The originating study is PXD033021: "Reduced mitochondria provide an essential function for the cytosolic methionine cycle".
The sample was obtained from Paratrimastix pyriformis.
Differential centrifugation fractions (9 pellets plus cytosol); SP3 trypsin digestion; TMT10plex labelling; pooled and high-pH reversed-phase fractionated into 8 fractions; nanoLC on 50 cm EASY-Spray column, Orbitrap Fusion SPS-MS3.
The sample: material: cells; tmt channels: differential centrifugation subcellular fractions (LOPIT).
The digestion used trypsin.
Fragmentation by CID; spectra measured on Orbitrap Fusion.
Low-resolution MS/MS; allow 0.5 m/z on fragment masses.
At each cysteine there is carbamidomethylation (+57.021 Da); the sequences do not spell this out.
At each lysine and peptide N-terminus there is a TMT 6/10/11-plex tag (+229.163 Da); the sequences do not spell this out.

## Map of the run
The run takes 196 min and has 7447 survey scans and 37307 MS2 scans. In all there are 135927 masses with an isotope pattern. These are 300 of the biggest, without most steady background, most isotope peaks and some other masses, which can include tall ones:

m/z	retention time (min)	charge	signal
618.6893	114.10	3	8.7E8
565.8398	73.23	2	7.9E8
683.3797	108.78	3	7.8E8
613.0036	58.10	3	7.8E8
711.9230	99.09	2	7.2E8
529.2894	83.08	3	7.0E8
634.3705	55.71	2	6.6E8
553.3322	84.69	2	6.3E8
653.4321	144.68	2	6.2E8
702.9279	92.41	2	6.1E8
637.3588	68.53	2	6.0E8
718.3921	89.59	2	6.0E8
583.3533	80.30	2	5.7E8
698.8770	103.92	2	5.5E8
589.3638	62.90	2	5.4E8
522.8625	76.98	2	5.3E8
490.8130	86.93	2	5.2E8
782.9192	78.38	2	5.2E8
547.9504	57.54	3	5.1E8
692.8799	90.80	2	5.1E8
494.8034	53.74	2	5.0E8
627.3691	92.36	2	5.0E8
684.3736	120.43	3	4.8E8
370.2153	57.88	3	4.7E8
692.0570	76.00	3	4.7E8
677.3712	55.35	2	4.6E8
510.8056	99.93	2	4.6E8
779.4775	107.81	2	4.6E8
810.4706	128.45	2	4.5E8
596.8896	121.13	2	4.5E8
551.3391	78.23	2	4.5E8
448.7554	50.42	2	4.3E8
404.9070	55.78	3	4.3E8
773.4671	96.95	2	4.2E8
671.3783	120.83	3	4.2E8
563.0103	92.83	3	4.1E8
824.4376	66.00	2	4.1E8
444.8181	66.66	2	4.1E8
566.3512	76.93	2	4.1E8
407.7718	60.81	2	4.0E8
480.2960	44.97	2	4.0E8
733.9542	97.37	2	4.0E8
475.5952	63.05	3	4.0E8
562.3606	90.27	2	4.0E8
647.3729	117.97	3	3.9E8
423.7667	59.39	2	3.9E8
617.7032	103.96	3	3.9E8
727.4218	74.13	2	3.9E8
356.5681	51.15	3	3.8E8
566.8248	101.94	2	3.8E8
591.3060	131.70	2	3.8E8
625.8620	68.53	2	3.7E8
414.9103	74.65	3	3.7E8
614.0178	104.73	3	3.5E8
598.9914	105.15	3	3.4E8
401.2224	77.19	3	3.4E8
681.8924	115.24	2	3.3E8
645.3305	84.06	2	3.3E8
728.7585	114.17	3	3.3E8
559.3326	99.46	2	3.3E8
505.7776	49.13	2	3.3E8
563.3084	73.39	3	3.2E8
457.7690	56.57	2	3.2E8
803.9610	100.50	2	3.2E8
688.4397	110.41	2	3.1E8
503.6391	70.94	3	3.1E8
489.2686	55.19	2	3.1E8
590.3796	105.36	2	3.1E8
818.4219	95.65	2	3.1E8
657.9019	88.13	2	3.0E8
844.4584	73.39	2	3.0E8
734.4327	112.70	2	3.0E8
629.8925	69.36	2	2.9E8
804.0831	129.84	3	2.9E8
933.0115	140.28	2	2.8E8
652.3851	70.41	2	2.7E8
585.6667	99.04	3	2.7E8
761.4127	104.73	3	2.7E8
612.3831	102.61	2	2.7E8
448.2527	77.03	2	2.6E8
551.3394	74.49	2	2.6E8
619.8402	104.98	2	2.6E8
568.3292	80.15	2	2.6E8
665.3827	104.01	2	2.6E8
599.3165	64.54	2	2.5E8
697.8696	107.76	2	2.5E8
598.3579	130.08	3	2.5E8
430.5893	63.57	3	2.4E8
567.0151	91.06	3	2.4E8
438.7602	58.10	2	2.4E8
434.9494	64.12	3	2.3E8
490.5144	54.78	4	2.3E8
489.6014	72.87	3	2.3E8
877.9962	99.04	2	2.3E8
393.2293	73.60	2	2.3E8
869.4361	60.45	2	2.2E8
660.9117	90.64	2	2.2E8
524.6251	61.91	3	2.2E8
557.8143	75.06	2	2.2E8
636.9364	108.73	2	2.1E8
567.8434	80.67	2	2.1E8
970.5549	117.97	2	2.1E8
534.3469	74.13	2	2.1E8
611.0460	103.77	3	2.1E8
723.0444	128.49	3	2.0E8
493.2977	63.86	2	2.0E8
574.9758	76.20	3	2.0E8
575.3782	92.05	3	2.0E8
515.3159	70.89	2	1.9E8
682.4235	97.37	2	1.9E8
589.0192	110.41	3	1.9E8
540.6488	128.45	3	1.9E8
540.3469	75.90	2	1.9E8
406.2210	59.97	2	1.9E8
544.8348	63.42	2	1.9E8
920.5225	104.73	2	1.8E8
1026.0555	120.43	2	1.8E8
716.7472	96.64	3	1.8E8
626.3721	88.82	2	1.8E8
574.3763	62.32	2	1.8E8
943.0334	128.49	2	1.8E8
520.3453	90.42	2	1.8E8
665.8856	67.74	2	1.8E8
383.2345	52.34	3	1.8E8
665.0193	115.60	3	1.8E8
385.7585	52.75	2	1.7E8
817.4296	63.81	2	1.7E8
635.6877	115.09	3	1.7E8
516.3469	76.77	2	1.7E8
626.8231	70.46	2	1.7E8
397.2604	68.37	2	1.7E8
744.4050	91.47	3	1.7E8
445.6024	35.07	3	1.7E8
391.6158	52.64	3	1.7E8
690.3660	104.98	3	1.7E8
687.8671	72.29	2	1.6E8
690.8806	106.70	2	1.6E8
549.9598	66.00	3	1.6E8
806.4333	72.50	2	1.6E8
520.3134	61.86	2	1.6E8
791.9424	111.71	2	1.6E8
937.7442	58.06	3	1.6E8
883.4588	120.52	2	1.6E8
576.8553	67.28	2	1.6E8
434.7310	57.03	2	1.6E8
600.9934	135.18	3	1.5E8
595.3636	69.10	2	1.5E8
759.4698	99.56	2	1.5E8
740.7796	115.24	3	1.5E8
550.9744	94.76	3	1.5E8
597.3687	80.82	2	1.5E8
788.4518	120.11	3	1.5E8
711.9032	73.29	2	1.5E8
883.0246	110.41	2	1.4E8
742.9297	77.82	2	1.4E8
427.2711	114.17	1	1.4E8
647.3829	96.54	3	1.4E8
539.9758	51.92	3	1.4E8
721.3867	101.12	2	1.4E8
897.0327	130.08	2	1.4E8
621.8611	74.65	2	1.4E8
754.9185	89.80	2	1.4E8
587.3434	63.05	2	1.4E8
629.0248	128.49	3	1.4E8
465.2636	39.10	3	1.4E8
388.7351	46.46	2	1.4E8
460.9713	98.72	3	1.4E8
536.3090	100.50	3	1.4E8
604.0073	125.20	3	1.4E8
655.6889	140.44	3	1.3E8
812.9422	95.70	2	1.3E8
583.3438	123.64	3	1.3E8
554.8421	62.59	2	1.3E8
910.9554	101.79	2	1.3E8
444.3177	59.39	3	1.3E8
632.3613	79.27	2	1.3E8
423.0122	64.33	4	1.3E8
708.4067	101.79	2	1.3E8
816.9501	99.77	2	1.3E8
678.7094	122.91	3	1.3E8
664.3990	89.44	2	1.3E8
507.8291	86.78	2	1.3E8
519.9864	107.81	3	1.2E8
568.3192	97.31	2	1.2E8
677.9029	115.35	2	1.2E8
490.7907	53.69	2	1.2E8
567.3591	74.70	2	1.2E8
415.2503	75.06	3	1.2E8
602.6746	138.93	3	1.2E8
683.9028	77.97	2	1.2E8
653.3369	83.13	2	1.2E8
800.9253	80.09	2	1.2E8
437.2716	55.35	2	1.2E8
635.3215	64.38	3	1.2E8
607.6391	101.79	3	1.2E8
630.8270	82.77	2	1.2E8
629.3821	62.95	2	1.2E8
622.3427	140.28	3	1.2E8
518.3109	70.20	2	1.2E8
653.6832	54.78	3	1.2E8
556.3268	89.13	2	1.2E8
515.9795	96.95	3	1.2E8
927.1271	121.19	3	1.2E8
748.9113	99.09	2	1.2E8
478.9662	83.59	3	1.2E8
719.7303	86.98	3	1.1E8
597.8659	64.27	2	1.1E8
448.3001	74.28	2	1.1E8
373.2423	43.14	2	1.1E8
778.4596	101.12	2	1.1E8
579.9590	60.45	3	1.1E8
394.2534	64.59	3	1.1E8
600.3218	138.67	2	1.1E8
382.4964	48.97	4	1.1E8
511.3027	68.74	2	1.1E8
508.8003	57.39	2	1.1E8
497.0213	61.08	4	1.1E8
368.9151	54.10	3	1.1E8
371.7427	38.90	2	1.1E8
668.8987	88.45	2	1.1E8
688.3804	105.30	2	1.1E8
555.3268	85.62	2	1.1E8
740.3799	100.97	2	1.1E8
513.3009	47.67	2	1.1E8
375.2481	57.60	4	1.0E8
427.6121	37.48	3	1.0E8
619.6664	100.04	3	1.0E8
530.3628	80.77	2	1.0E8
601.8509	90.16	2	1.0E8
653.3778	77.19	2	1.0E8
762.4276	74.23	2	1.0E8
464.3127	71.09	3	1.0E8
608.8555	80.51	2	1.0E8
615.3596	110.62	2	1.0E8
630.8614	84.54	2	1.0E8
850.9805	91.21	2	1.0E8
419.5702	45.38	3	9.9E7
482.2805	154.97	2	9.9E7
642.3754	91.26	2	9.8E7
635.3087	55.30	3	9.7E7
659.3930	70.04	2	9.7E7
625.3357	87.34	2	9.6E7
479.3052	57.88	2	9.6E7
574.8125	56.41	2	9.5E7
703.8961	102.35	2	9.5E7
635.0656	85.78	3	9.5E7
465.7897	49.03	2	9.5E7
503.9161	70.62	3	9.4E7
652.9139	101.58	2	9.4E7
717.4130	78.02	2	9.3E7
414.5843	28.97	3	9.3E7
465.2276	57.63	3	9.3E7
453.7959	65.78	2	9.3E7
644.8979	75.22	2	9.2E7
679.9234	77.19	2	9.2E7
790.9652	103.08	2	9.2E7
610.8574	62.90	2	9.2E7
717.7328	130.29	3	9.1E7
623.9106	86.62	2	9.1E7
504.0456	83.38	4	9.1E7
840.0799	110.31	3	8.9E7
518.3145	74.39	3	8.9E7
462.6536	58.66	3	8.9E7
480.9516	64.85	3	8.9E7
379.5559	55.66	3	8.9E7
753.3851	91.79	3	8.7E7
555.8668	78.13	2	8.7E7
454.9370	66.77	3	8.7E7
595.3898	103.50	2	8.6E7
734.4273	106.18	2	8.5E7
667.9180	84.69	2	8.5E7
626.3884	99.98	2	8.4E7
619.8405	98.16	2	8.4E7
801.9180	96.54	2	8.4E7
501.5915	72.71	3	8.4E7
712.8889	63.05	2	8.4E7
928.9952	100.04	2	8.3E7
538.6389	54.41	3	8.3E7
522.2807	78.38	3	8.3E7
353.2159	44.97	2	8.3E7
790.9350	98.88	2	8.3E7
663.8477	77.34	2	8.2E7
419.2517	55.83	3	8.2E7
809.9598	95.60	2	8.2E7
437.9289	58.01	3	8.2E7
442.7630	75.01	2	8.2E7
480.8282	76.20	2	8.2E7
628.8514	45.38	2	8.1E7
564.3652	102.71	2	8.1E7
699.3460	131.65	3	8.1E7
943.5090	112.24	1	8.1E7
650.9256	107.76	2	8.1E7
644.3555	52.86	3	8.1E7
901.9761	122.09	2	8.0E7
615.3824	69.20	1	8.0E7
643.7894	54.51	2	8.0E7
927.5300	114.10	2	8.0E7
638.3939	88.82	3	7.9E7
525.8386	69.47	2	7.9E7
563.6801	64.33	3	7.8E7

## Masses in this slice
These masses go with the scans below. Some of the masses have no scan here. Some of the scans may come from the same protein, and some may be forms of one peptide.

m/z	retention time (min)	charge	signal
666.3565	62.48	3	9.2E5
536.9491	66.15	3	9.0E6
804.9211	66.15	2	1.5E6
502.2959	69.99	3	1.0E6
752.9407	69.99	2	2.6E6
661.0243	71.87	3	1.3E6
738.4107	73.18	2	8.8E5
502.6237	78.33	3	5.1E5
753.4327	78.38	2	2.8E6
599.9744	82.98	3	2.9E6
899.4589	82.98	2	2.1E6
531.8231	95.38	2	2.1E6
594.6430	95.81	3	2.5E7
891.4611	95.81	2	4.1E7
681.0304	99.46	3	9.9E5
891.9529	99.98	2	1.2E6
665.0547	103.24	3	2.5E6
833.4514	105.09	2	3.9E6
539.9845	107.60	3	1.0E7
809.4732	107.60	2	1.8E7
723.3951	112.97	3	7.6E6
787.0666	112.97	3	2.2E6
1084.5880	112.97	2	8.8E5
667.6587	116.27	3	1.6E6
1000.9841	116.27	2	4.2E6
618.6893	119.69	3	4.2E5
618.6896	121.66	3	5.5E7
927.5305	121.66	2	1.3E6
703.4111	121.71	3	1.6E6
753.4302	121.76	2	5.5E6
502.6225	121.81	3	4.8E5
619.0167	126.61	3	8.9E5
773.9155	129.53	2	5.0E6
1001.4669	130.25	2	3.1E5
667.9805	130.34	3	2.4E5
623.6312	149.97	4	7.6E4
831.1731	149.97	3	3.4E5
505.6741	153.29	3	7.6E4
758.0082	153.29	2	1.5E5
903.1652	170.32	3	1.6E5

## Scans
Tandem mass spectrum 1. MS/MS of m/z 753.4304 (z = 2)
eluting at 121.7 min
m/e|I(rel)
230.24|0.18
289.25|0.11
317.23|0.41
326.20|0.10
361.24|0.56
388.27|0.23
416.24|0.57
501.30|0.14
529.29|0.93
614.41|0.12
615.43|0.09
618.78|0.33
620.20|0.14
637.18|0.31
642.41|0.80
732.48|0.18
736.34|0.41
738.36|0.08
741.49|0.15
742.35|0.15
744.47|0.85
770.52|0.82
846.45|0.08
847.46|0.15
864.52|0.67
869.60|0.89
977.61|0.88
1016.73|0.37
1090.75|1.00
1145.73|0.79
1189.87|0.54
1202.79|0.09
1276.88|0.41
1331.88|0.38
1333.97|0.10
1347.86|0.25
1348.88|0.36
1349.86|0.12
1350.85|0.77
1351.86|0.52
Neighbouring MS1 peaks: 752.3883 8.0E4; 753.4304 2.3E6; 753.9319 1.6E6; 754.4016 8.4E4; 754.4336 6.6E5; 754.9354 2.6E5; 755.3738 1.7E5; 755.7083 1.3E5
Suggested sequence: SVLIQVFEGER
Match confidence: confident, 99%
Other possibilities: none close
From: Heat shock cognate 70 kDa protein (PAPYR_3570, A0ABQ8ULX2)
Fragment assignments:
  361.24 y3
  637.18 y5
  736.34 y6
  864.52 y7
  977.61 y8
  1090.75 y9
  1189.87 y10
  317.23 b1
  416.24 b2
  529.29 b3
  642.41 b4
  770.52 b5
  869.60 b6
  1016.73 b7
  1145.73 b8
  1202.79 b9
  1331.88 b10
  620.20 y5-NH3
  846.45 y7-H2O
  847.46 y7-NH3
  289.25 a1
  388.27 a2
  501.30 a3
  614.41 a4
  744.47 parent-H2O++

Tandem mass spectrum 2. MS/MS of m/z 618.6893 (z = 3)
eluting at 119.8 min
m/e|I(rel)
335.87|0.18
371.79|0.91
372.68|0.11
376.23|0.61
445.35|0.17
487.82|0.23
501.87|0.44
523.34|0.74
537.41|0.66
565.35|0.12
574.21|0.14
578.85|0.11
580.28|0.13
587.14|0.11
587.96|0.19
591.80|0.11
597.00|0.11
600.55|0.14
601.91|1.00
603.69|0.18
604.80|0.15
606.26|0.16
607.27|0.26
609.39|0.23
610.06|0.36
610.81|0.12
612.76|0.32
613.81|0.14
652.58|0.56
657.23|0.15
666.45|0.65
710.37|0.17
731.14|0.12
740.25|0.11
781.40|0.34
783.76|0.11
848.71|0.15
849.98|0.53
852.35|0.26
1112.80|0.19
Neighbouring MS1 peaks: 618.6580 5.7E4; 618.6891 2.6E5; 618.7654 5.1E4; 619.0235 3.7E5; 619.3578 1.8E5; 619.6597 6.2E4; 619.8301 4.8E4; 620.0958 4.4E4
Suggested sequence: RLQDFLAEEFK
Match confidence: confident, 99%
Other possibilities: none close
From: Heat shock cognate 70 kDa protein (PAPYR_3570, A0ABQ8ULX2)
Fragment assignments:
  376.23 y1
  523.34 y2
  652.58 y3
  781.40 y4
  852.35 y5
  1112.80 y7
  371.79 b4++
  445.35 b5++
  501.87 b6++
  537.41 b7++
  601.91 b8++
  666.45 b9++
  740.25 b10++
  609.39 b3-H2O
  731.14 b10-H2O++
  612.76 parent-H2O+++

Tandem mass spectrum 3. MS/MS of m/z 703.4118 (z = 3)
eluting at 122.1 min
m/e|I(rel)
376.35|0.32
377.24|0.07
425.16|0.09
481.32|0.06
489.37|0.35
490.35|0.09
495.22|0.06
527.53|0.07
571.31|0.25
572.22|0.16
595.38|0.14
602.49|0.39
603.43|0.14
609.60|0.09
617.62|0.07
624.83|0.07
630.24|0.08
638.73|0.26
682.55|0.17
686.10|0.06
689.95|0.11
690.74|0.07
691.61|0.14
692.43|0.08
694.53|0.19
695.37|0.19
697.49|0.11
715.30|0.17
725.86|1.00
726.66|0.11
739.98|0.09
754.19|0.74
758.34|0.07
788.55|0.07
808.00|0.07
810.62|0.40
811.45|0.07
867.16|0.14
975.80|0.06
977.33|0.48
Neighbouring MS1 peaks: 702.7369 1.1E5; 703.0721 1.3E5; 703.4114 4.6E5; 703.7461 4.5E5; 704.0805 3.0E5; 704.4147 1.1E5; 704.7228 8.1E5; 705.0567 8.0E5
Suggested sequence: TFRPEEISSMVLIK
Match confidence: confident, 99%
Other possibilities: none close
From: Heat shock cognate 70 kDa protein (PAPYR_3570, A0ABQ8ULX2)
Fragment assignments:
  376.35 y1
  489.37 y2
  602.49 y3
  624.83 y9++
  595.38 b8++
  638.73 b9++
  754.19 b11++
  810.62 b12++
  867.16 b13++
  697.49 parent-H2O+++
  377.24 y1 M+1
  490.35 y2 M+1
  603.43 y3 M+1

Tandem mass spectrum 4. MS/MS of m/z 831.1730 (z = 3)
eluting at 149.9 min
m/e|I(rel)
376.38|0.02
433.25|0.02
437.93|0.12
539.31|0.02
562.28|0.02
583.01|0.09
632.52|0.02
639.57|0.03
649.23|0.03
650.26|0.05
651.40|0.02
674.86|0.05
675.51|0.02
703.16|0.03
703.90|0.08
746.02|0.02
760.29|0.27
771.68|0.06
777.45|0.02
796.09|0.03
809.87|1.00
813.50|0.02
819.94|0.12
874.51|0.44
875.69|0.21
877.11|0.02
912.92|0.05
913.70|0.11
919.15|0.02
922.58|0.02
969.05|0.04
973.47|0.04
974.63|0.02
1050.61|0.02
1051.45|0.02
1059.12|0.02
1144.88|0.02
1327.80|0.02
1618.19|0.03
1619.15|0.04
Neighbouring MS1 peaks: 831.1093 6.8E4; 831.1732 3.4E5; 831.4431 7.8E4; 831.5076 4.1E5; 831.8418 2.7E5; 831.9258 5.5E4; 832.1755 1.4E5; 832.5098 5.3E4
Suggested sequence: RIPINLLDIAGLVPGASEGK
Match confidence: confident, 99%
Other possibilities: none close
From: 45.2 kDa GTP-binding protein (PAPYR_7652, A0ABQ8UHV3)
Fragment assignments:
  376.38 y1
  433.25 y2
  562.28 y3
  649.23 y4
  777.45 y6
  874.51 y7
  437.93 y7++
  973.47 y8
  1327.80 y12
  583.01 b8++
  639.57 b9++
  674.86 b10++
  703.90 b11++
  1618.19 b13
  809.87 b13++
  760.29 b12++ or y6-NH3
  875.69 y7 M+1
  974.63 y8 M+1
  1619.15 b13 M+1

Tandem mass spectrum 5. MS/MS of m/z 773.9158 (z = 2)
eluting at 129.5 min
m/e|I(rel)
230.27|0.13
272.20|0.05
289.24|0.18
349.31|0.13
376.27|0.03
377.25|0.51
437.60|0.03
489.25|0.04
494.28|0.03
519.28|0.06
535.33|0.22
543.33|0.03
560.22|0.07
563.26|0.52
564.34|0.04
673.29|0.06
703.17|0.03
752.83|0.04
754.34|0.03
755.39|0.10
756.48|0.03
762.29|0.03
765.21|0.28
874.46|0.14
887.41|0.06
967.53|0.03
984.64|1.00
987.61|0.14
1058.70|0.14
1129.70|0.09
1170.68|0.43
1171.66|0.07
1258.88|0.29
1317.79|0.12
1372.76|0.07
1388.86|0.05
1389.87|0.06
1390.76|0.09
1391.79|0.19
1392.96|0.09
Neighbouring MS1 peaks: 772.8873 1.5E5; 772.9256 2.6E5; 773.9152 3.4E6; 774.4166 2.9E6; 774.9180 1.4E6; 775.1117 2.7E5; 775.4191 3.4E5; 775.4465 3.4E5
Suggested sequence: FWPDVLAAENR
Match confidence: confident, 99%
Other possibilities: none close
From: Serine/threonine-protein kinase CTR1 (PAPYR_4122, A0ABQ8UKI7)
Fragment assignments:
  289.24 y2
  489.25 y4
  560.22 y5
  673.29 y6
  887.41 y8
  984.64 y9
  1170.68 y10
  377.25 b1
  563.26 b2
  874.46 b5
  987.61 b6
  1058.70 b7
  1129.70 b8
  1258.88 b9
  1372.76 b10
  272.20 y2-NH3
  543.33 y5-NH3
  754.34 y7-H2O
  755.39 y7-NH3
  967.53 y9-NH3
  349.31 a1
  535.33 a2
  765.21 parent-H2O++
  564.34 b2 M+1
  756.48 y7-NH3 M+1
  1171.66 y10 M+1

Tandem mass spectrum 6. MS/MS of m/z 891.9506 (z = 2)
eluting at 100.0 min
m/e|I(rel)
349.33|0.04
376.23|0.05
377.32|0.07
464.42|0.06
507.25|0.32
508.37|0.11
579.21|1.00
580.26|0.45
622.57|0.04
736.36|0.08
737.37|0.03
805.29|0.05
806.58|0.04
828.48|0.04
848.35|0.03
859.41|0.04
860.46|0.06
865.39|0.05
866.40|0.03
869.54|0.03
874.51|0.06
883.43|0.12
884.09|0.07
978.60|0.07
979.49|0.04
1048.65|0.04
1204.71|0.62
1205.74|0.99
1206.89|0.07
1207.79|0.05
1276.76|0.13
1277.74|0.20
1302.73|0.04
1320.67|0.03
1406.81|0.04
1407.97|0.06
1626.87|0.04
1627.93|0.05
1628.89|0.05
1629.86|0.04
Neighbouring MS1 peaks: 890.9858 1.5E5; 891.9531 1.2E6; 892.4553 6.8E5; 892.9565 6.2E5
Suggested sequence: FSDPEIQN(+0.98)DMK
Match confidence: possible, 55%
Other possibilities: FSDPEIQ(+0.98)NDMK, possible, 45%
Positional isomers that this scan does not fully resolve.
From: Heat shock cognate 70 kDa protein (PAPYR_3570, A0ABQ8ULX2)
Fragment assignments, assuming the first:
  376.23 y1
  507.25 y2
  622.57 y3
  865.39 y5
  978.60 y6
  1204.71 y8
  1406.81 y10
  377.32 b1
  464.42 b2
  579.21 b3
  805.29 b5
  1276.76 b9
  848.35 y5-NH3
  1302.73 y9-NH3
  349.33 a1
  508.37 y2 M+1
  580.26 b3 M+1
  866.40 y5 M+1
  979.49 y6 M+1

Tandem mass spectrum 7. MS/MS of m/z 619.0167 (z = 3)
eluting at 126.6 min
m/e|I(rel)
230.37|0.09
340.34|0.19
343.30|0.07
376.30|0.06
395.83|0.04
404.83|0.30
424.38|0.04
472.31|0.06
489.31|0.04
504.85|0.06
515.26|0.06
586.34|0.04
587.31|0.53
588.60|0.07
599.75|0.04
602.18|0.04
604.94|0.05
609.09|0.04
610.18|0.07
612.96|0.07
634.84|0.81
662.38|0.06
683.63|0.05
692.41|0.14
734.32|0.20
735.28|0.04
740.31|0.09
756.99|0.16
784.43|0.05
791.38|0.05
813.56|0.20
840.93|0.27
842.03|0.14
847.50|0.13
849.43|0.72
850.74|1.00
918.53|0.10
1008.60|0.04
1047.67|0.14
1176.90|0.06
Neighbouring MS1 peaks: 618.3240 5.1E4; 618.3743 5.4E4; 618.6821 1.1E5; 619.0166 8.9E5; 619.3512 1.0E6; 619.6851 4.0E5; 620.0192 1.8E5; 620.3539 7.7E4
Suggested sequence: LQ(+0.98)DFLAEEFKR
Match confidence: confident, 99%
Other possibilities: none close
From: Heat shock cognate 70 kDa protein (PAPYR_3570, A0ABQ8ULX2)
Fragment assignments:
  340.34 y3++
  404.83 y4++
  1008.60 y6
  504.85 y6++
  634.84 y8++
  692.41 y9++
  756.99 y10++
  343.30 b1
  472.31 b2
  587.31 b3
  734.32 b4
  847.50 b5
  424.38 b5++
  918.53 b6
  1047.67 b7
  840.93 b10++
  791.38 y4-NH3
  735.28 b4 M+1

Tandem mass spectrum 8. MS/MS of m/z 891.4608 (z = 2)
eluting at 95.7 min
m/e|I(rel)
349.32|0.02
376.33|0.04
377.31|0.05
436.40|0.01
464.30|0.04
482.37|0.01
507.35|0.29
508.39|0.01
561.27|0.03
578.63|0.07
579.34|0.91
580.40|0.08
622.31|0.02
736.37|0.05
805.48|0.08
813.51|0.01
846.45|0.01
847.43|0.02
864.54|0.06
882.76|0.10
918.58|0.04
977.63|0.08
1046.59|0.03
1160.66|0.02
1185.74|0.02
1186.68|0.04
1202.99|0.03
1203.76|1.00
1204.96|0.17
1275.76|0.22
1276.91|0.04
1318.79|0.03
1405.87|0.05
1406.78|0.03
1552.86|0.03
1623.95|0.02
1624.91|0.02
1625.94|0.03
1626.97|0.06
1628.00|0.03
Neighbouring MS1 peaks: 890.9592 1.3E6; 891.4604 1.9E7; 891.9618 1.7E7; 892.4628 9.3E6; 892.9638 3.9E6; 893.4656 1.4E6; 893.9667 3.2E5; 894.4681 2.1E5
Suggested sequence: FSDPEIQNDMK
Match confidence: confident, 99%
Other possibilities: none close
From: Heat shock cognate 70 kDa protein (PAPYR_3570, A0ABQ8ULX2)
Fragment assignments:
  376.33 y1
  507.35 y2
  622.31 y3
  736.37 y4
  864.54 y5
  977.63 y6
  1203.76 y8
  1318.79 y9
  1405.87 y10
  377.31 b1
  464.30 b2
  579.34 b3
  805.48 b5
  918.58 b6
  1046.59 b7
  1160.66 b8
  1275.76 b9
  846.45 y5-H2O
  847.43 y5-NH3
  1185.74 y8-H2O
  1186.68 y8-NH3
  561.27 b3-H2O
  349.32 a1
  436.40 a2
  882.76 parent-H2O++
  508.39 y2 M+1
  580.40 b3 M+1
  1276.91 b9 M+1

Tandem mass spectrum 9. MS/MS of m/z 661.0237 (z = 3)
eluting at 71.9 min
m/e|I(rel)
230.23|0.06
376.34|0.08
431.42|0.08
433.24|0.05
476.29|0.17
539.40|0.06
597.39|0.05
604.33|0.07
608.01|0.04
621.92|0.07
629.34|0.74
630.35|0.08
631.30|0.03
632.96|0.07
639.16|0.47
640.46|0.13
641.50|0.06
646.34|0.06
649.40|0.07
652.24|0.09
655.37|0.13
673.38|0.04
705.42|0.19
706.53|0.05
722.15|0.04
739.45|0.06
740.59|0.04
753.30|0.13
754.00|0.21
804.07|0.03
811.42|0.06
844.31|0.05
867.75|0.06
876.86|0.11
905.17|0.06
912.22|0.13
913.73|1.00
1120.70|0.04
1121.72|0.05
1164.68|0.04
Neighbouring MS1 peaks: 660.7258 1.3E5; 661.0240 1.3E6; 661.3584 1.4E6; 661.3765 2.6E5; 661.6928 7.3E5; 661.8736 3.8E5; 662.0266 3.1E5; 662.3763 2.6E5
Suggested sequence: MDNDRPGVQVTYK
Match confidence: confident, 99%
Other possibilities: none close
From: Heat shock cognate 70 kDa protein (PAPYR_3570, A0ABQ8ULX2)
Fragment assignments:
  376.34 y1
  539.40 y2
  640.46 y3
  739.45 y4
  1120.70 y8
  639.16 y9++
  753.30 y11++
  476.29 b2
  705.42 b4
  431.42 b5++
  621.92 b9++
  722.15 b11++
  655.37 parent-H2O+++
  641.50 y3 M+1
  706.53 b4 M+1
  740.59 y4 M+1

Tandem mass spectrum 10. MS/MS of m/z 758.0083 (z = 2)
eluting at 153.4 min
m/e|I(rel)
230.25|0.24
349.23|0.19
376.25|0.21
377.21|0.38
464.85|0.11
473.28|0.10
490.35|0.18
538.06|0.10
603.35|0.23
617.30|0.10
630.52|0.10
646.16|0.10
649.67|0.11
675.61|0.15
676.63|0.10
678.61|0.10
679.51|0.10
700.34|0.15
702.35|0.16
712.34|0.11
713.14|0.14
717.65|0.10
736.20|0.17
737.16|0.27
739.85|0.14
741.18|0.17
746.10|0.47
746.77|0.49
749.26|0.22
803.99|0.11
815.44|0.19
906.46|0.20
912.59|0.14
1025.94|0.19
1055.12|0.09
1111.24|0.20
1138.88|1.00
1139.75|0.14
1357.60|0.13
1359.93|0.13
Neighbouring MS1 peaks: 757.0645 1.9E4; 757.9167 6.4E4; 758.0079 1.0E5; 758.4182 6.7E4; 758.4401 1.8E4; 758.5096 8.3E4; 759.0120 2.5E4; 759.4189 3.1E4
Suggested sequence: FPIILVLNK
Match confidence: confident, 99%
Other possibilities: none close
From: 45.2 kDa GTP-binding protein (PAPYR_7652, A0ABQ8UHV3)
Fragment assignments:
  376.25 y1
  490.35 y2
  603.35 y3
  702.35 y4
  815.44 y5
  464.85 y6++
  1138.88 y8
  377.21 b1
  700.34 b4
  912.59 b6
  473.28 y2-NH3
  349.23 a1
  749.26 parent-H2O++

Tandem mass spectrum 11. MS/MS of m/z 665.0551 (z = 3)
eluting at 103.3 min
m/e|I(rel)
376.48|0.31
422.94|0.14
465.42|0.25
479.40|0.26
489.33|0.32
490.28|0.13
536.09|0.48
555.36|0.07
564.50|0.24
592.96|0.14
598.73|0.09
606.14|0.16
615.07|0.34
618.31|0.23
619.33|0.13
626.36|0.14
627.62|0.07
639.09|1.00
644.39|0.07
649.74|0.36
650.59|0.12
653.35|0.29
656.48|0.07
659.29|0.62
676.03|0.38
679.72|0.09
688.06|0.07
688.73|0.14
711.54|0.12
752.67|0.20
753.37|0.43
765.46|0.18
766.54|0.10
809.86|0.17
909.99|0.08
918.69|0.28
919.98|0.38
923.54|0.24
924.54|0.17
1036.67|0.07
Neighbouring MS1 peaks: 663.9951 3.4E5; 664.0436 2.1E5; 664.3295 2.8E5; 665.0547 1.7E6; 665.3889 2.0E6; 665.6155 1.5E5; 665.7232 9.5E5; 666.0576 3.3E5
Suggested sequence: TRENNLLGTFELK
Match confidence: confident, 99%
Other possibilities: none close
From: Heat shock cognate 70 kDa protein (PAPYR_3570, A0ABQ8ULX2)
Fragment assignments:
  489.33 y2
  618.31 y3
  765.46 y4
  923.54 y6
  1036.67 y7
  422.94 b5++
  479.40 b6++
  536.09 b7++
  564.50 b8++
  615.07 b9++
  753.37 b11++
  809.86 b12++
  659.29 parent-H2O+++
  490.28 y2 M+1
  766.54 y4 M+1
  924.54 y6 M+1

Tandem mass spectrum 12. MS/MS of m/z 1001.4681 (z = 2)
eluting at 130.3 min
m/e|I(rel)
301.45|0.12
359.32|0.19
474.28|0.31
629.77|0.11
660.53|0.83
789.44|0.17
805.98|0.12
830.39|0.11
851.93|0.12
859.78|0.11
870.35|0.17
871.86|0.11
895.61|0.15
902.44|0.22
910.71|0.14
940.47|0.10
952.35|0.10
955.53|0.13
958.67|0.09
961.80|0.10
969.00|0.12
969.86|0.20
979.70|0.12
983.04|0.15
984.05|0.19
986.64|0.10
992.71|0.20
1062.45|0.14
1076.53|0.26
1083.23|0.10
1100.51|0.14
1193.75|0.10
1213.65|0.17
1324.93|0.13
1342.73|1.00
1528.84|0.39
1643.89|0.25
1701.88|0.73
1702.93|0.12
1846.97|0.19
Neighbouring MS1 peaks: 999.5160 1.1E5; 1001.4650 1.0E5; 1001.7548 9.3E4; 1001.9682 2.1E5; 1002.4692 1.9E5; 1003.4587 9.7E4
Suggested sequence: APFDELCMGYDDALR
Match confidence: confident, 99%
Other possibilities: none close
From: Serine/threonine-protein kinase CTR1 (PAPYR_4122, A0ABQ8UKI7)
Fragment assignments:
  359.32 y3
  474.28 y4
  940.47 y8
  1100.51 y9
  1213.65 y10
  1342.73 y11
  1701.88 y14
  301.45 b1
  660.53 b4
  789.44 b5
  902.44 b6
  1062.45 b7
  1193.75 b8
  1528.84 b11
  1643.89 b12
  992.71 parent-H2O++
  1702.93 y14 M+1

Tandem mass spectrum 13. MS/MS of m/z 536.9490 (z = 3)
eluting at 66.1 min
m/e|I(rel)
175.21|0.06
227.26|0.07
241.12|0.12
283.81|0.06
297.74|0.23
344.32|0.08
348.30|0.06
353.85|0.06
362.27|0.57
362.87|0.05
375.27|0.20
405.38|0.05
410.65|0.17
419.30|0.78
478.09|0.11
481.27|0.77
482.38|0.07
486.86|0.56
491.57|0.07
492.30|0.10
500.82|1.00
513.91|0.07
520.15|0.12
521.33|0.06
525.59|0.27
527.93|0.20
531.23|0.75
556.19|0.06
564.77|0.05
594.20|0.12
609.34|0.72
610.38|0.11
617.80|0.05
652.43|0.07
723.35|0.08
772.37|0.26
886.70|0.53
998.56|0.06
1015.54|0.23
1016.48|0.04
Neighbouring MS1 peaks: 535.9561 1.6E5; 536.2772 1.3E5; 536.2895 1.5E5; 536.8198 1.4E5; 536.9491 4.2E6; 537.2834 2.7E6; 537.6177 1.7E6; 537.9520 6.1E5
Suggested sequence: NHLENYAYSIR
Match confidence: confident, 99%
Other possibilities: none close
From: Heat shock cognate 70 kDa protein (PAPYR_3570, A0ABQ8ULX2)
Fragment assignments:
  175.21 y1
  375.27 y3
  609.34 y5
  772.37 y6
  1015.54 y8
  564.77 y9++
  344.32 b1
  481.27 b2
  241.12 b2++
  297.74 b3++
  723.35 b4
  362.27 b4++
  419.30 b5++
  500.82 b6++
  617.80 b8++
  652.43 b9-H2O++
  410.65 b5-H2O++ or b5-NH3++
  531.23 parent-H2O+++
  482.38 b2 M+1
  610.38 y5 M+1
  1016.48 y8 M+1

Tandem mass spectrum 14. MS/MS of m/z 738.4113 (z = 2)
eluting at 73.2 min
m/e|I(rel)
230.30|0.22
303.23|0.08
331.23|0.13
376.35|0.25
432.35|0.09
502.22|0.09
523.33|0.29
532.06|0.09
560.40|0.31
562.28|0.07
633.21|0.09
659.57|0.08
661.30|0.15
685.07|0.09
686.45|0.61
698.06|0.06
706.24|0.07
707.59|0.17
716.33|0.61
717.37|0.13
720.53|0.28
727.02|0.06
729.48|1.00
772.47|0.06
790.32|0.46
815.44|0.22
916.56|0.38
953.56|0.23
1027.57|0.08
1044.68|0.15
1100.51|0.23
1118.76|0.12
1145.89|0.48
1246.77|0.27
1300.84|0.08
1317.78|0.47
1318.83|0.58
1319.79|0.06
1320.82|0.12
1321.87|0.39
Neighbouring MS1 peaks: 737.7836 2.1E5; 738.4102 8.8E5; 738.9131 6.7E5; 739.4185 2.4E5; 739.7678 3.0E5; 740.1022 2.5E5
Suggested sequence: TTQTEYFK
Match confidence: confident, 99%
Other possibilities: none close
From: Serine/threonine-protein kinase CTR1 (PAPYR_4122, A0ABQ8UKI7)
Fragment assignments:
  376.35 y1
  523.33 y2
  686.45 y3
  815.44 y4
  916.56 y5
  1044.68 y6
  1145.89 y7
  331.23 b1
  432.35 b2
  560.40 b3
  661.30 b4
  790.32 b5
  953.56 b6
  1100.51 b7
  1027.57 y6-NH3
  772.47 b5-H2O
  303.23 a1
  729.48 parent-H2O++

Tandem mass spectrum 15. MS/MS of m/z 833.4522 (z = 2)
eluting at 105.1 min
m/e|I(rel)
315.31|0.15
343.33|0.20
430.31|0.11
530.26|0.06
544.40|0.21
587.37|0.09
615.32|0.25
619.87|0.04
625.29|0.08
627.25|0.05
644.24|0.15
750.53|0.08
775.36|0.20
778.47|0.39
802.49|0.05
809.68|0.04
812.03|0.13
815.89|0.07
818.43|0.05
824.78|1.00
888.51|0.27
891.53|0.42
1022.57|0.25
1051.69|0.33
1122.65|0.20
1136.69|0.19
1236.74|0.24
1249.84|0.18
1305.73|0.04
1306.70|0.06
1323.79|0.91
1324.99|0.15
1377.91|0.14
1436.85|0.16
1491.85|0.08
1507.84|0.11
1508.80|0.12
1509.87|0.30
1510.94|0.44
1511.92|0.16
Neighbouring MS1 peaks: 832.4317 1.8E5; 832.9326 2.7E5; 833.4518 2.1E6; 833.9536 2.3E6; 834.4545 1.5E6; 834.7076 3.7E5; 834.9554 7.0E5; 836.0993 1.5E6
Suggested sequence: ISNAYLMNLQGGR
Match confidence: confident, 99%
Other possibilities: none close
From: Serine/threonine-protein kinase CTR1 (PAPYR_4122, A0ABQ8UKI7)
Fragment assignments:
  530.26 y5
  644.24 y6
  775.36 y7
  888.51 y8
  1051.69 y9
  1122.65 y10
  1236.74 y11
  1323.79 y12
  343.33 b1
  430.31 b2
  544.40 b3
  615.32 b4
  778.47 b5
  891.53 b6
  1022.57 b7
  1136.69 b8
  1249.84 b9
  1377.91 b10
  1491.85 b12
  627.25 y6-NH3
  1305.73 y12-H2O
  1306.70 y12-NH3
  315.31 a1
  587.37 a4
  750.53 a5
  824.78 parent-H2O++
  1324.99 y12 M+1

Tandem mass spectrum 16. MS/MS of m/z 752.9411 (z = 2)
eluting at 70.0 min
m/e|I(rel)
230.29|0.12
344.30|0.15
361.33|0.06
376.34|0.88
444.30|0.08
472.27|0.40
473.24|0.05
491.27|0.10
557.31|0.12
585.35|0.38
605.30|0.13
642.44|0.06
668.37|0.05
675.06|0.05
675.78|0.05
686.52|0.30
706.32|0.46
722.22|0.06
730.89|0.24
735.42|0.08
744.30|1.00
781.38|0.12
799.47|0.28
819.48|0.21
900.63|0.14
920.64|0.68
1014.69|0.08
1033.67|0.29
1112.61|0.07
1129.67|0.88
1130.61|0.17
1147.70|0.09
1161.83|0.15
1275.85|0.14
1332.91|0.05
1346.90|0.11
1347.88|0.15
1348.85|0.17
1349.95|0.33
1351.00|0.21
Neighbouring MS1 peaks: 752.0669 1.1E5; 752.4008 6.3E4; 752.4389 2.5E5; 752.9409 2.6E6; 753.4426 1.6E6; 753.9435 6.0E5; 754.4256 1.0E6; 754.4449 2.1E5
Suggested sequence: NQITITNDK
Match confidence: confident, 99%
Other possibilities: none close
From: Heat shock cognate 70 kDa protein (PAPYR_3570, A0ABQ8ULX2)
Fragment assignments:
  376.34 y1
  491.27 y2
  605.30 y3
  706.32 y4
  819.48 y5
  920.64 y6
  1033.67 y7
  1161.83 y8
  344.30 b1
  472.27 b2
  585.35 b3
  686.52 b4
  799.47 b5
  900.63 b6
  1014.69 b7
  1129.67 b8
  668.37 b4-H2O
  781.38 b5-H2O
  1112.61 b8-NH3
  444.30 a2
  557.31 a3
  744.30 parent-H2O++
  473.24 b2 M+1
  1130.61 b8 M+1

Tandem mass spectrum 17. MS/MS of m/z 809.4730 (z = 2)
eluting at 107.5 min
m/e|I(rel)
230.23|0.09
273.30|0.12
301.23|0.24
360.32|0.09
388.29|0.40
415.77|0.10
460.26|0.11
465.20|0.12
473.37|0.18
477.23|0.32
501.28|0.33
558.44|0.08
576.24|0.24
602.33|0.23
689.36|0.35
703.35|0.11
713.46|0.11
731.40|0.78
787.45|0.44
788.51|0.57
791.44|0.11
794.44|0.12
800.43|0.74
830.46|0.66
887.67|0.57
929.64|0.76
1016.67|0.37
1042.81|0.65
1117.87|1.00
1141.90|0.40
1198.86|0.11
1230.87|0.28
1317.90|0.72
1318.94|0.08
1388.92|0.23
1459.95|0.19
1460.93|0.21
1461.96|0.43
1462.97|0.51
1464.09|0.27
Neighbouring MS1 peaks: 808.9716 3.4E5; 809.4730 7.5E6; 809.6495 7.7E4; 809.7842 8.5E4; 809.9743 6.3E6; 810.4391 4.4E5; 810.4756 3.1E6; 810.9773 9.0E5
Suggested sequence: ASITEVVLVGGSTR
Match confidence: confident, 99%
Other possibilities: none close
From: Heat shock cognate 70 kDa protein (PAPYR_3570, A0ABQ8ULX2)
Fragment assignments:
  477.23 y5
  576.24 y6
  689.36 y7
  788.51 y8
  887.67 y9
  1016.67 y10
  1117.87 y11
  1230.87 y12
  1317.90 y13
  301.23 b1
  388.29 b2
  501.28 b3
  602.33 b4
  731.40 b5
  830.46 b6
  929.64 b7
  1042.81 b8
  1141.90 b9
  1198.86 b10
  460.26 y5-NH3
  558.44 y6-H2O
  713.46 b5-H2O
  273.30 a1
  360.32 a2
  473.37 a3
  703.35 a5
  800.43 parent-H2O++
  1318.94 y13 M+1

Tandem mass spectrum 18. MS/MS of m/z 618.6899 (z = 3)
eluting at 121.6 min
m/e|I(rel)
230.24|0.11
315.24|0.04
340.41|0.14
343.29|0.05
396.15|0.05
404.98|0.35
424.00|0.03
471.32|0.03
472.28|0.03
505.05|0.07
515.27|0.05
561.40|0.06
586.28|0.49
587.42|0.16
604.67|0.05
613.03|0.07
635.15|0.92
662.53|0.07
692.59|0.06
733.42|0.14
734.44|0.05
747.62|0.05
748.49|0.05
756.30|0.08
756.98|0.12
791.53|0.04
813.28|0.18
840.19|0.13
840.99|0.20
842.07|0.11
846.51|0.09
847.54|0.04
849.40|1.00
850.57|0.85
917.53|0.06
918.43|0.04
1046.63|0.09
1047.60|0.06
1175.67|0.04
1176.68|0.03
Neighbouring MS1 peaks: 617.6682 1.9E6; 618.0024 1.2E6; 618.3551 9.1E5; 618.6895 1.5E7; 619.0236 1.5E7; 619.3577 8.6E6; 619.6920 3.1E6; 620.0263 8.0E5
Compared with scan 7, this peptide measures about 0.98 Da lighter. Shared peaks include scan 7's b1, y3++, y4++, y6++, y8++ and y9++.
Suggested sequence: LQDFLAEEFKR
Match confidence: confident, 99%
Other possibilities: none close
From: Heat shock cognate 70 kDa protein (PAPYR_3570, A0ABQ8ULX2)
Fragment assignments:
  340.41 y3++
  404.98 y4++
  505.05 y6++
  561.40 y7++
  635.15 y8++
  692.59 y9++
  756.30 y10++
  343.29 b1
  471.32 b2
  586.28 b3
  733.42 b4
  846.51 b5
  917.53 b6
  1046.63 b7
  1175.67 b8
  840.19 b10++
  791.53 y4-NH3
  315.24 a1
  587.42 b3 M+1
  734.44 b4 M+1
  847.54 b5 M+1
  918.43 b6 M+1
  1047.60 b7 M+1
  1176.68 b8 M+1

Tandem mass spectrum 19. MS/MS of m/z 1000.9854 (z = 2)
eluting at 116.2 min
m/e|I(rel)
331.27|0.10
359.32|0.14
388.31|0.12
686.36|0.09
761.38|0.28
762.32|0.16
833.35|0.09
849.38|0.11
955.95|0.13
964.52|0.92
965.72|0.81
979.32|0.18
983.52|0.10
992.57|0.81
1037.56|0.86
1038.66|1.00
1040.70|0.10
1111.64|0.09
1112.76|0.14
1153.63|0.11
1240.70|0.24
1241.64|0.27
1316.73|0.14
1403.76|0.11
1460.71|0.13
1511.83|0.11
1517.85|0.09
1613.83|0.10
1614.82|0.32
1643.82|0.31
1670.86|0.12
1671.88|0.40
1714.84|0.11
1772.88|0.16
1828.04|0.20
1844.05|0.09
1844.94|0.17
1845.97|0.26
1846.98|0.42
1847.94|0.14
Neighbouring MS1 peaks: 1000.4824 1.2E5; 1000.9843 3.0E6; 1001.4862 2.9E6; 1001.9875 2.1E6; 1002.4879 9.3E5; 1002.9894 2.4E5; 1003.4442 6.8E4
Suggested sequence: TGPGGSYDFECLEALR
Match confidence: confident, 99%
Other possibilities: none close
From: Serine/threonine-protein kinase CTR1 (PAPYR_4122, A0ABQ8UKI7)
Fragment assignments:
  359.32 y3
  761.38 y6
  1037.56 y8
  1613.83 y14
  1670.86 y15
  331.27 b1
  388.31 b2
  686.36 b6
  849.38 b7
  964.52 b8
  1111.64 b9
  1240.70 b10
  1614.82 a13
  762.32 y6 M+1

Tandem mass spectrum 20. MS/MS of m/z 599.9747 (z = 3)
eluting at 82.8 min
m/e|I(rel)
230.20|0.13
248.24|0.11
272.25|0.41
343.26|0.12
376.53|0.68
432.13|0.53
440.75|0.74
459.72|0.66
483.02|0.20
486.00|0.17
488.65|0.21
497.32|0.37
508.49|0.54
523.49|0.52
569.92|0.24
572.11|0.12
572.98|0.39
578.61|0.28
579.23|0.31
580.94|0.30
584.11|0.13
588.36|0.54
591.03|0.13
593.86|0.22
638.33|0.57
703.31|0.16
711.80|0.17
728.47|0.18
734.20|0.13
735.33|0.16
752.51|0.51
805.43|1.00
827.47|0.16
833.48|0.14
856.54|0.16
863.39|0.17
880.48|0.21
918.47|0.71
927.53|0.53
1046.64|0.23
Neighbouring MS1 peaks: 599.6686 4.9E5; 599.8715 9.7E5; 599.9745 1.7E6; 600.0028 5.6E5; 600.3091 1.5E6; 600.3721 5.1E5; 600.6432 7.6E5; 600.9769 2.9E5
Relative to scan 8, this peptide measures about 16.00 Da heavier. The peaks in common include scan 8's b3, b5, b6, b7 and y1. Shifted by that mass: that scan's y2 to 523.49, y3 to 638.33, y4 to 752.51, y5 to 880.48.
Suggested sequence: FSDPEIQNDM(+15.99)K
Match confidence: confident, 99%
Other possibilities: none close
From: Heat shock cognate 70 kDa protein (PAPYR_3570, A0ABQ8ULX2)
Fragment assignments:
  376.53 y1
  523.49 y2
  638.33 y3
  752.51 y4
  880.48 y5
  440.75 y5++
  497.32 y6++
  579.23 b3
  805.43 b5
  918.47 b6
  459.72 b6++
  1046.64 b7
  580.94 b8++
  735.33 y4-NH3
  572.11 b8-H2O++
  711.80 b10++ or y10++

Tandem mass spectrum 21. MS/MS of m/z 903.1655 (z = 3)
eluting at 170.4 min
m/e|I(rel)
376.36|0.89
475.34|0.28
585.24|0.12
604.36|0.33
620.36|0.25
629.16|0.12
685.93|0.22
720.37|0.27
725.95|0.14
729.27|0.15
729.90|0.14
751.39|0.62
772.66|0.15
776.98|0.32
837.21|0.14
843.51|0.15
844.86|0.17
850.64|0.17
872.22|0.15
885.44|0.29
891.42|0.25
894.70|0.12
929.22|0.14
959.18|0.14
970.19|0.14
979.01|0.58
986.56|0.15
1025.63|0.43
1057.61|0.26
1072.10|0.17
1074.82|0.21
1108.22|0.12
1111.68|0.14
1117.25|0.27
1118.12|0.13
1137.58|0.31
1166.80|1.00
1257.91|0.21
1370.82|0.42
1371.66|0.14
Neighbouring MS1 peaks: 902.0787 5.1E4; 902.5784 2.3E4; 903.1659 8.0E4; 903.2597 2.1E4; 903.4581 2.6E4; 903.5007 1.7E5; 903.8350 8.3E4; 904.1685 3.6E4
Suggested sequence: DLGGGTLDVSLLSIDDGVFEVK
Match confidence: confident, 99%
Other possibilities: none close
From: Heat shock cognate 70 kDa protein (PAPYR_3570, A0ABQ8ULX2)
Fragment assignments:
  376.36 y1
  475.34 y2
  604.36 y3
  751.39 y4
  850.64 y5
  1137.58 y8
  725.95 y11++
  1057.61 b9
  1257.91 b11
  1370.82 b12
  685.93 b12++
  729.27 b13++
  979.01 b18++
  1166.80 b21++
  620.36 b11-H2O++
  720.37 b13-H2O++
  776.98 b14-H2O++
  970.19 b18-H2O++
  1108.22 b20-H2O++
  629.16 b5 or b11++
  843.51 b7 or b15++
  1371.66 b12 M+1

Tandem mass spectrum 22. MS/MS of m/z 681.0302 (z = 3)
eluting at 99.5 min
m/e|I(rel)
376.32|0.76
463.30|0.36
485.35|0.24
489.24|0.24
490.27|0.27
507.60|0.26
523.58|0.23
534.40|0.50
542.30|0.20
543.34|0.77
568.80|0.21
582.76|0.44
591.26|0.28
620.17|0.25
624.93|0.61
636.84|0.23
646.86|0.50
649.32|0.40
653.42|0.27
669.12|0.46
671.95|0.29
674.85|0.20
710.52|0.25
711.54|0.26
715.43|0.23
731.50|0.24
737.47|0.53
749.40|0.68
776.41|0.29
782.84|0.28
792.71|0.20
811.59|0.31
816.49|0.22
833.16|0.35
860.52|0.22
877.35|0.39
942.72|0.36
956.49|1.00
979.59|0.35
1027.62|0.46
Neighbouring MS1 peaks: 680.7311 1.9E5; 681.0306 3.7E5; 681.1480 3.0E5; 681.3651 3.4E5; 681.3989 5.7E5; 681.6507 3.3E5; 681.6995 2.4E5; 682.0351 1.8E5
Suggested sequence: GALAWLDAHQQ(+0.98)EDK
Match confidence: confident, 98%
Other possibilities: none close
From: Heat shock cognate 70 kDa protein (PAPYR_3570, A0ABQ8ULX2)
Fragment assignments:
  376.32 y1
  749.40 y4
  877.35 y5
  543.34 y7++
  542.30 b4
  956.49 b7
  1027.62 b8
  582.76 b9++
  646.86 b10++
  711.54 b11++
  860.52 y5-NH3
  710.52 b5-H2O

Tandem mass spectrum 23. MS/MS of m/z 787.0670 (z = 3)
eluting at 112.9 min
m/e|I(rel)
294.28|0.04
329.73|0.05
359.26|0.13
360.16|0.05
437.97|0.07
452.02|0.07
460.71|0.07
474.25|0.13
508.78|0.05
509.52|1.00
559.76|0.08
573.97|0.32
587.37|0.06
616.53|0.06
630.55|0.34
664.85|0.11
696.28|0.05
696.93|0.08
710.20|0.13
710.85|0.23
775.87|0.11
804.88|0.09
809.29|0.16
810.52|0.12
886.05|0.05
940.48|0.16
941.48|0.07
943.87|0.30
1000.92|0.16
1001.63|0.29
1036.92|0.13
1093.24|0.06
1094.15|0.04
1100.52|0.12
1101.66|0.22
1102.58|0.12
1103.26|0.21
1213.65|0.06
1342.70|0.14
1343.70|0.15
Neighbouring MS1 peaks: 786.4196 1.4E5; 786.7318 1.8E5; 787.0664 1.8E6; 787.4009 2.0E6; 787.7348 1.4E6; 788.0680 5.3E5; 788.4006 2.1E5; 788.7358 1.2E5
Compared with scan 12, this peptide measures about 357.26 Da heavier. Recurring here: scan 12's y3, y4, y8, y9, y10 and y11.
Suggested sequence: KAPFDELCMGYDDALR
Match confidence: confident, 99%
Other possibilities: none close
From: Serine/threonine-protein kinase CTR1 (PAPYR_4122, A0ABQ8UKI7)
Fragment assignments:
  359.26 y3
  474.25 y4
  809.29 y7
  940.48 y8
  1100.52 y9
  1213.65 y10
  1342.70 y11
  587.37 b1
  294.28 b1++
  329.73 b2++
  452.02 b4++
  509.52 b5++
  573.97 b6++
  710.85 b8++
  775.87 b9++
  804.88 b10++
  886.05 b11++
  943.87 b12++
  1000.92 b13++
  1036.92 b14++
  1093.24 b15++
  630.55 a2
  941.48 y8 M+1

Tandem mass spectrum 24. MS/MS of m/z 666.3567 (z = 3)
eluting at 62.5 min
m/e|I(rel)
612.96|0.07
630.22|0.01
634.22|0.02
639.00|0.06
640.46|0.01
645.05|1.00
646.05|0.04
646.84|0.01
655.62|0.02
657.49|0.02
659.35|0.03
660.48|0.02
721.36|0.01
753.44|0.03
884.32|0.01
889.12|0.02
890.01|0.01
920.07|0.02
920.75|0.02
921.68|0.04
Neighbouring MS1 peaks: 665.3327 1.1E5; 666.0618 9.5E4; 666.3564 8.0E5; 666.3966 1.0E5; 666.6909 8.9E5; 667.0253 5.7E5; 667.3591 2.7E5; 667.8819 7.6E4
Suggested sequence: M(+15.99)DNDRPGVQVTYK
Match confidence: probable, 90%
Other possibilities: none close
From: Heat shock cognate 70 kDa protein (PAPYR_3570, A0ABQ8ULX2)
Fragment assignments:
  639.00 y9++
  753.44 y11++

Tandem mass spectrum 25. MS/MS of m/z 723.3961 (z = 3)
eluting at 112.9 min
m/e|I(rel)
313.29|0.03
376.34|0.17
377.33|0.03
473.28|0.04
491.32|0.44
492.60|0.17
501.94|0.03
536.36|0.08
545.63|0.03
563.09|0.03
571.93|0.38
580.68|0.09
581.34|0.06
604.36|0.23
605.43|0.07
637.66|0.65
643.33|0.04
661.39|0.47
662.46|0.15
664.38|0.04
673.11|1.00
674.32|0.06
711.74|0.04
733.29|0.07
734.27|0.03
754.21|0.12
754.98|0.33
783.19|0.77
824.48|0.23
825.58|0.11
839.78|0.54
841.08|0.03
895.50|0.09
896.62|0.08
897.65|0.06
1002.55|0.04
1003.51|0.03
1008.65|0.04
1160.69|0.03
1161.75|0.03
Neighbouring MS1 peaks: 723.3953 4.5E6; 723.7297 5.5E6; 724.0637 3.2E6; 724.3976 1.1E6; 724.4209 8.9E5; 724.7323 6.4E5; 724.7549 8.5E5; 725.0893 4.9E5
Suggested sequence: M(+15.99)INEPTASAIAYGLDK
Match confidence: confident, 99%
Other possibilities: none close
From: Heat shock cognate 70 kDa protein (PAPYR_3570, A0ABQ8ULX2)
Fragment assignments:
  376.34 y1
  491.32 y2
  661.39 y4
  824.48 y5
  895.50 y6
  1008.65 y7
  733.29 b4
  1002.55 b7
  1160.69 b9
  580.68 b9++
  637.66 b10++
  673.11 b11++
  754.21 b12++
  643.33 y4-H2O
  536.36 b8-H2O++
  571.93 b9-H2O++
  604.36 y3 or b3
  783.19 y13++ or b13++
  839.78 b14++ or y14++
  662.46 y4 M+1
  734.27 b4 M+1
  825.58 y5 M+1
  1003.51 b7 M+1

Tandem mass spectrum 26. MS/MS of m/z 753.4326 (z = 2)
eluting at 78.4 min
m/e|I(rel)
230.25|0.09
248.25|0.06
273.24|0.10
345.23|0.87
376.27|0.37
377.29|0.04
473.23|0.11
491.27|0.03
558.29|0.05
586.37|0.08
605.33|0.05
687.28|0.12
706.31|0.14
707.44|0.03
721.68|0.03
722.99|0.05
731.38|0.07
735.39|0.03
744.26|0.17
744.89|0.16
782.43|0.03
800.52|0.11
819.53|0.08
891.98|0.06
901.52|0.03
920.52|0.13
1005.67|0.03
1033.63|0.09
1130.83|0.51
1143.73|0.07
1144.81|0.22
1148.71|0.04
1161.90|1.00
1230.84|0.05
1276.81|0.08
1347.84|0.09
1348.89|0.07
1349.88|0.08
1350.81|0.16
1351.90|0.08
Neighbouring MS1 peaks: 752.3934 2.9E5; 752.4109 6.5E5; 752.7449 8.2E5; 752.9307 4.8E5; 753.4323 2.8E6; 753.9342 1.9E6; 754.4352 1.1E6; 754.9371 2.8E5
Against scan 16, the neutral mass is about 0.98 Da heavier. Recurring here: that scan's y1, y2, y3, y4, y5, y6, y7 and y8.
Suggested sequence: N(+0.98)QITITNDK
Match confidence: probable, 95%
Other possibilities: none close
From: Heat shock cognate 70 kDa protein (PAPYR_3570, A0ABQ8ULX2)
Fragment assignments:
  376.27 y1
  491.27 y2
  605.33 y3
  706.31 y4
  819.53 y5
  920.52 y6
  1033.63 y7
  1161.90 y8
  345.23 b1
  473.23 b2
  586.37 b3
  687.28 b4
  800.52 b5
  901.52 b6
  1143.73 y8-H2O
  782.43 b5-H2O
  558.29 a3
  744.26 parent-H2O++
  377.29 y1 M+1
  707.44 y4 M+1

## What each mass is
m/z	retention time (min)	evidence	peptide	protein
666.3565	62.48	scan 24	M(+15.99)DNDRPGVQVTYK	Heat shock cognate 70 kDa protein (A0ABQ8ULX2)
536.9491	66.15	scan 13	NHLENYAYSIR	Heat shock cognate 70 kDa protein (A0ABQ8ULX2)
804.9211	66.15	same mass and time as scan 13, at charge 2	NHLENYAYSIR	Heat shock cognate 70 kDa protein (A0ABQ8ULX2)
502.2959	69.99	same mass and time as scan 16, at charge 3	NQITITNDK	Heat shock cognate 70 kDa protein (A0ABQ8ULX2)
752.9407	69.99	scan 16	NQITITNDK	Heat shock cognate 70 kDa protein (A0ABQ8ULX2)
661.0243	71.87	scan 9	MDNDRPGVQVTYK	Heat shock cognate 70 kDa protein (A0ABQ8ULX2)
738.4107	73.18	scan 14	TTQTEYFK	Serine/threonine-protein kinase CTR1 (A0ABQ8UKI7)
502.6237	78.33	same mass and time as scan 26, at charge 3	N(+0.98)QITITNDK	Heat shock cognate 70 kDa protein (A0ABQ8ULX2)
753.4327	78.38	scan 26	N(+0.98)QITITNDK	Heat shock cognate 70 kDa protein (A0ABQ8ULX2)
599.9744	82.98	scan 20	FSDPEIQNDM(+15.99)K	Heat shock cognate 70 kDa protein (A0ABQ8ULX2)
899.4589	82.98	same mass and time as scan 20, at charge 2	FSDPEIQNDM(+15.99)K	Heat shock cognate 70 kDa protein (A0ABQ8ULX2)
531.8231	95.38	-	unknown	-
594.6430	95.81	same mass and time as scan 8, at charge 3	FSDPEIQNDMK	Heat shock cognate 70 kDa protein (A0ABQ8ULX2)
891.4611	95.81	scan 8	FSDPEIQNDMK	Heat shock cognate 70 kDa protein (A0ABQ8ULX2)
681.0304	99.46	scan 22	GALAWLDAHQQ(+0.98)EDK	Heat shock cognate 70 kDa protein (A0ABQ8ULX2)
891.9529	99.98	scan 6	FSDPEIQN(+0.98)DMK (site uncertain)	Heat shock cognate 70 kDa protein (A0ABQ8ULX2)
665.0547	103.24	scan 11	TRENNLLGTFELK	Heat shock cognate 70 kDa protein (A0ABQ8ULX2)
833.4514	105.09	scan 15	ISNAYLMNLQGGR	Serine/threonine-protein kinase CTR1 (A0ABQ8UKI7)
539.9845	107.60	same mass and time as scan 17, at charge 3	ASITEVVLVGGSTR	Heat shock cognate 70 kDa protein (A0ABQ8ULX2)
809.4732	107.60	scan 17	ASITEVVLVGGSTR	Heat shock cognate 70 kDa protein (A0ABQ8ULX2)
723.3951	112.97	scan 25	M(+15.99)INEPTASAIAYGLDK	Heat shock cognate 70 kDa protein (A0ABQ8ULX2)
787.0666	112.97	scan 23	KAPFDELCMGYDDALR	Serine/threonine-protein kinase CTR1 (A0ABQ8UKI7)
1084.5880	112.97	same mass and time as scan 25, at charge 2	M(+15.99)INEPTASAIAYGLDK	Heat shock cognate 70 kDa protein (A0ABQ8ULX2)
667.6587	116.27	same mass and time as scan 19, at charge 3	TGPGGSYDFECLEALR	Serine/threonine-protein kinase CTR1 (A0ABQ8UKI7)
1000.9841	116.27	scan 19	TGPGGSYDFECLEALR	Serine/threonine-protein kinase CTR1 (A0ABQ8UKI7)
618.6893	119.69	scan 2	RLQDFLAEEFK	Heat shock cognate 70 kDa protein (A0ABQ8ULX2)
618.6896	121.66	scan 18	LQDFLAEEFKR	Heat shock cognate 70 kDa protein (A0ABQ8ULX2)
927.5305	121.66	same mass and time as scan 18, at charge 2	LQDFLAEEFKR	Heat shock cognate 70 kDa protein (A0ABQ8ULX2)
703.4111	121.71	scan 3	TFRPEEISSMVLIK	Heat shock cognate 70 kDa protein (A0ABQ8ULX2)
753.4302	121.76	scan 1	SVLIQVFEGER	Heat shock cognate 70 kDa protein (A0ABQ8ULX2)
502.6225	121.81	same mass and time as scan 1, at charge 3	SVLIQVFEGER	Heat shock cognate 70 kDa protein (A0ABQ8ULX2)
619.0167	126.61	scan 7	LQ(+0.98)DFLAEEFKR	Heat shock cognate 70 kDa protein (A0ABQ8ULX2)
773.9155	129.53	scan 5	FWPDVLAAENR	Serine/threonine-protein kinase CTR1 (A0ABQ8UKI7)
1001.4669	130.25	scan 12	APFDELCMGYDDALR	Serine/threonine-protein kinase CTR1 (A0ABQ8UKI7)
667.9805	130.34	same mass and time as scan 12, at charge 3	APFDELCMGYDDALR	Serine/threonine-protein kinase CTR1 (A0ABQ8UKI7)
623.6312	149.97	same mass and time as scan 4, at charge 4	RIPINLLDIAGLVPGASEGK	45.2 kDa GTP-binding protein (A0ABQ8UHV3)
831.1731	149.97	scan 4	RIPINLLDIAGLVPGASEGK	45.2 kDa GTP-binding protein (A0ABQ8UHV3)
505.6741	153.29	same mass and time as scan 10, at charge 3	FPIILVLNK	45.2 kDa GTP-binding protein (A0ABQ8UHV3)
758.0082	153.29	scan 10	FPIILVLNK	45.2 kDa GTP-binding protein (A0ABQ8UHV3)
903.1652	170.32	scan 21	DLGGGTLDVSLLSIDDGVFEVK	Heat shock cognate 70 kDa protein (A0ABQ8ULX2)

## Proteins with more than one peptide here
- Scans 1, 2, 3, 6, 7, 8, 9, 11, 13, 16, 17, 18, 20, 21, 22, 24, 25 and 26: 13 peptides of Heat shock cognate 70 kDa protein (PAPYR_3570, A0ABQ8ULX2). These scans cover residues 81-91, 100-112, 117-130, 176-191, 203-224, 240-251, 333-346, 441-451, 454-466, 503-511, 544-554 and 580-593 of its 674 residues.
- Scans 4 and 10: 2 peptides of 45.2 kDa GTP-binding protein (PAPYR_7652, A0ABQ8UHV3). These scans cover residues 83-102 and 243-251 of its 461 residues.
- Scans 5, 12, 14, 15, 19 and 23: 6 peptides of Serine/threonine-protein kinase CTR1 (PAPYR_4122, A0ABQ8UKI7). These scans cover residues 1954-1961, 2396-2408, 2430-2445, 2661-2676 and 2790-2800 of its 2880 residues.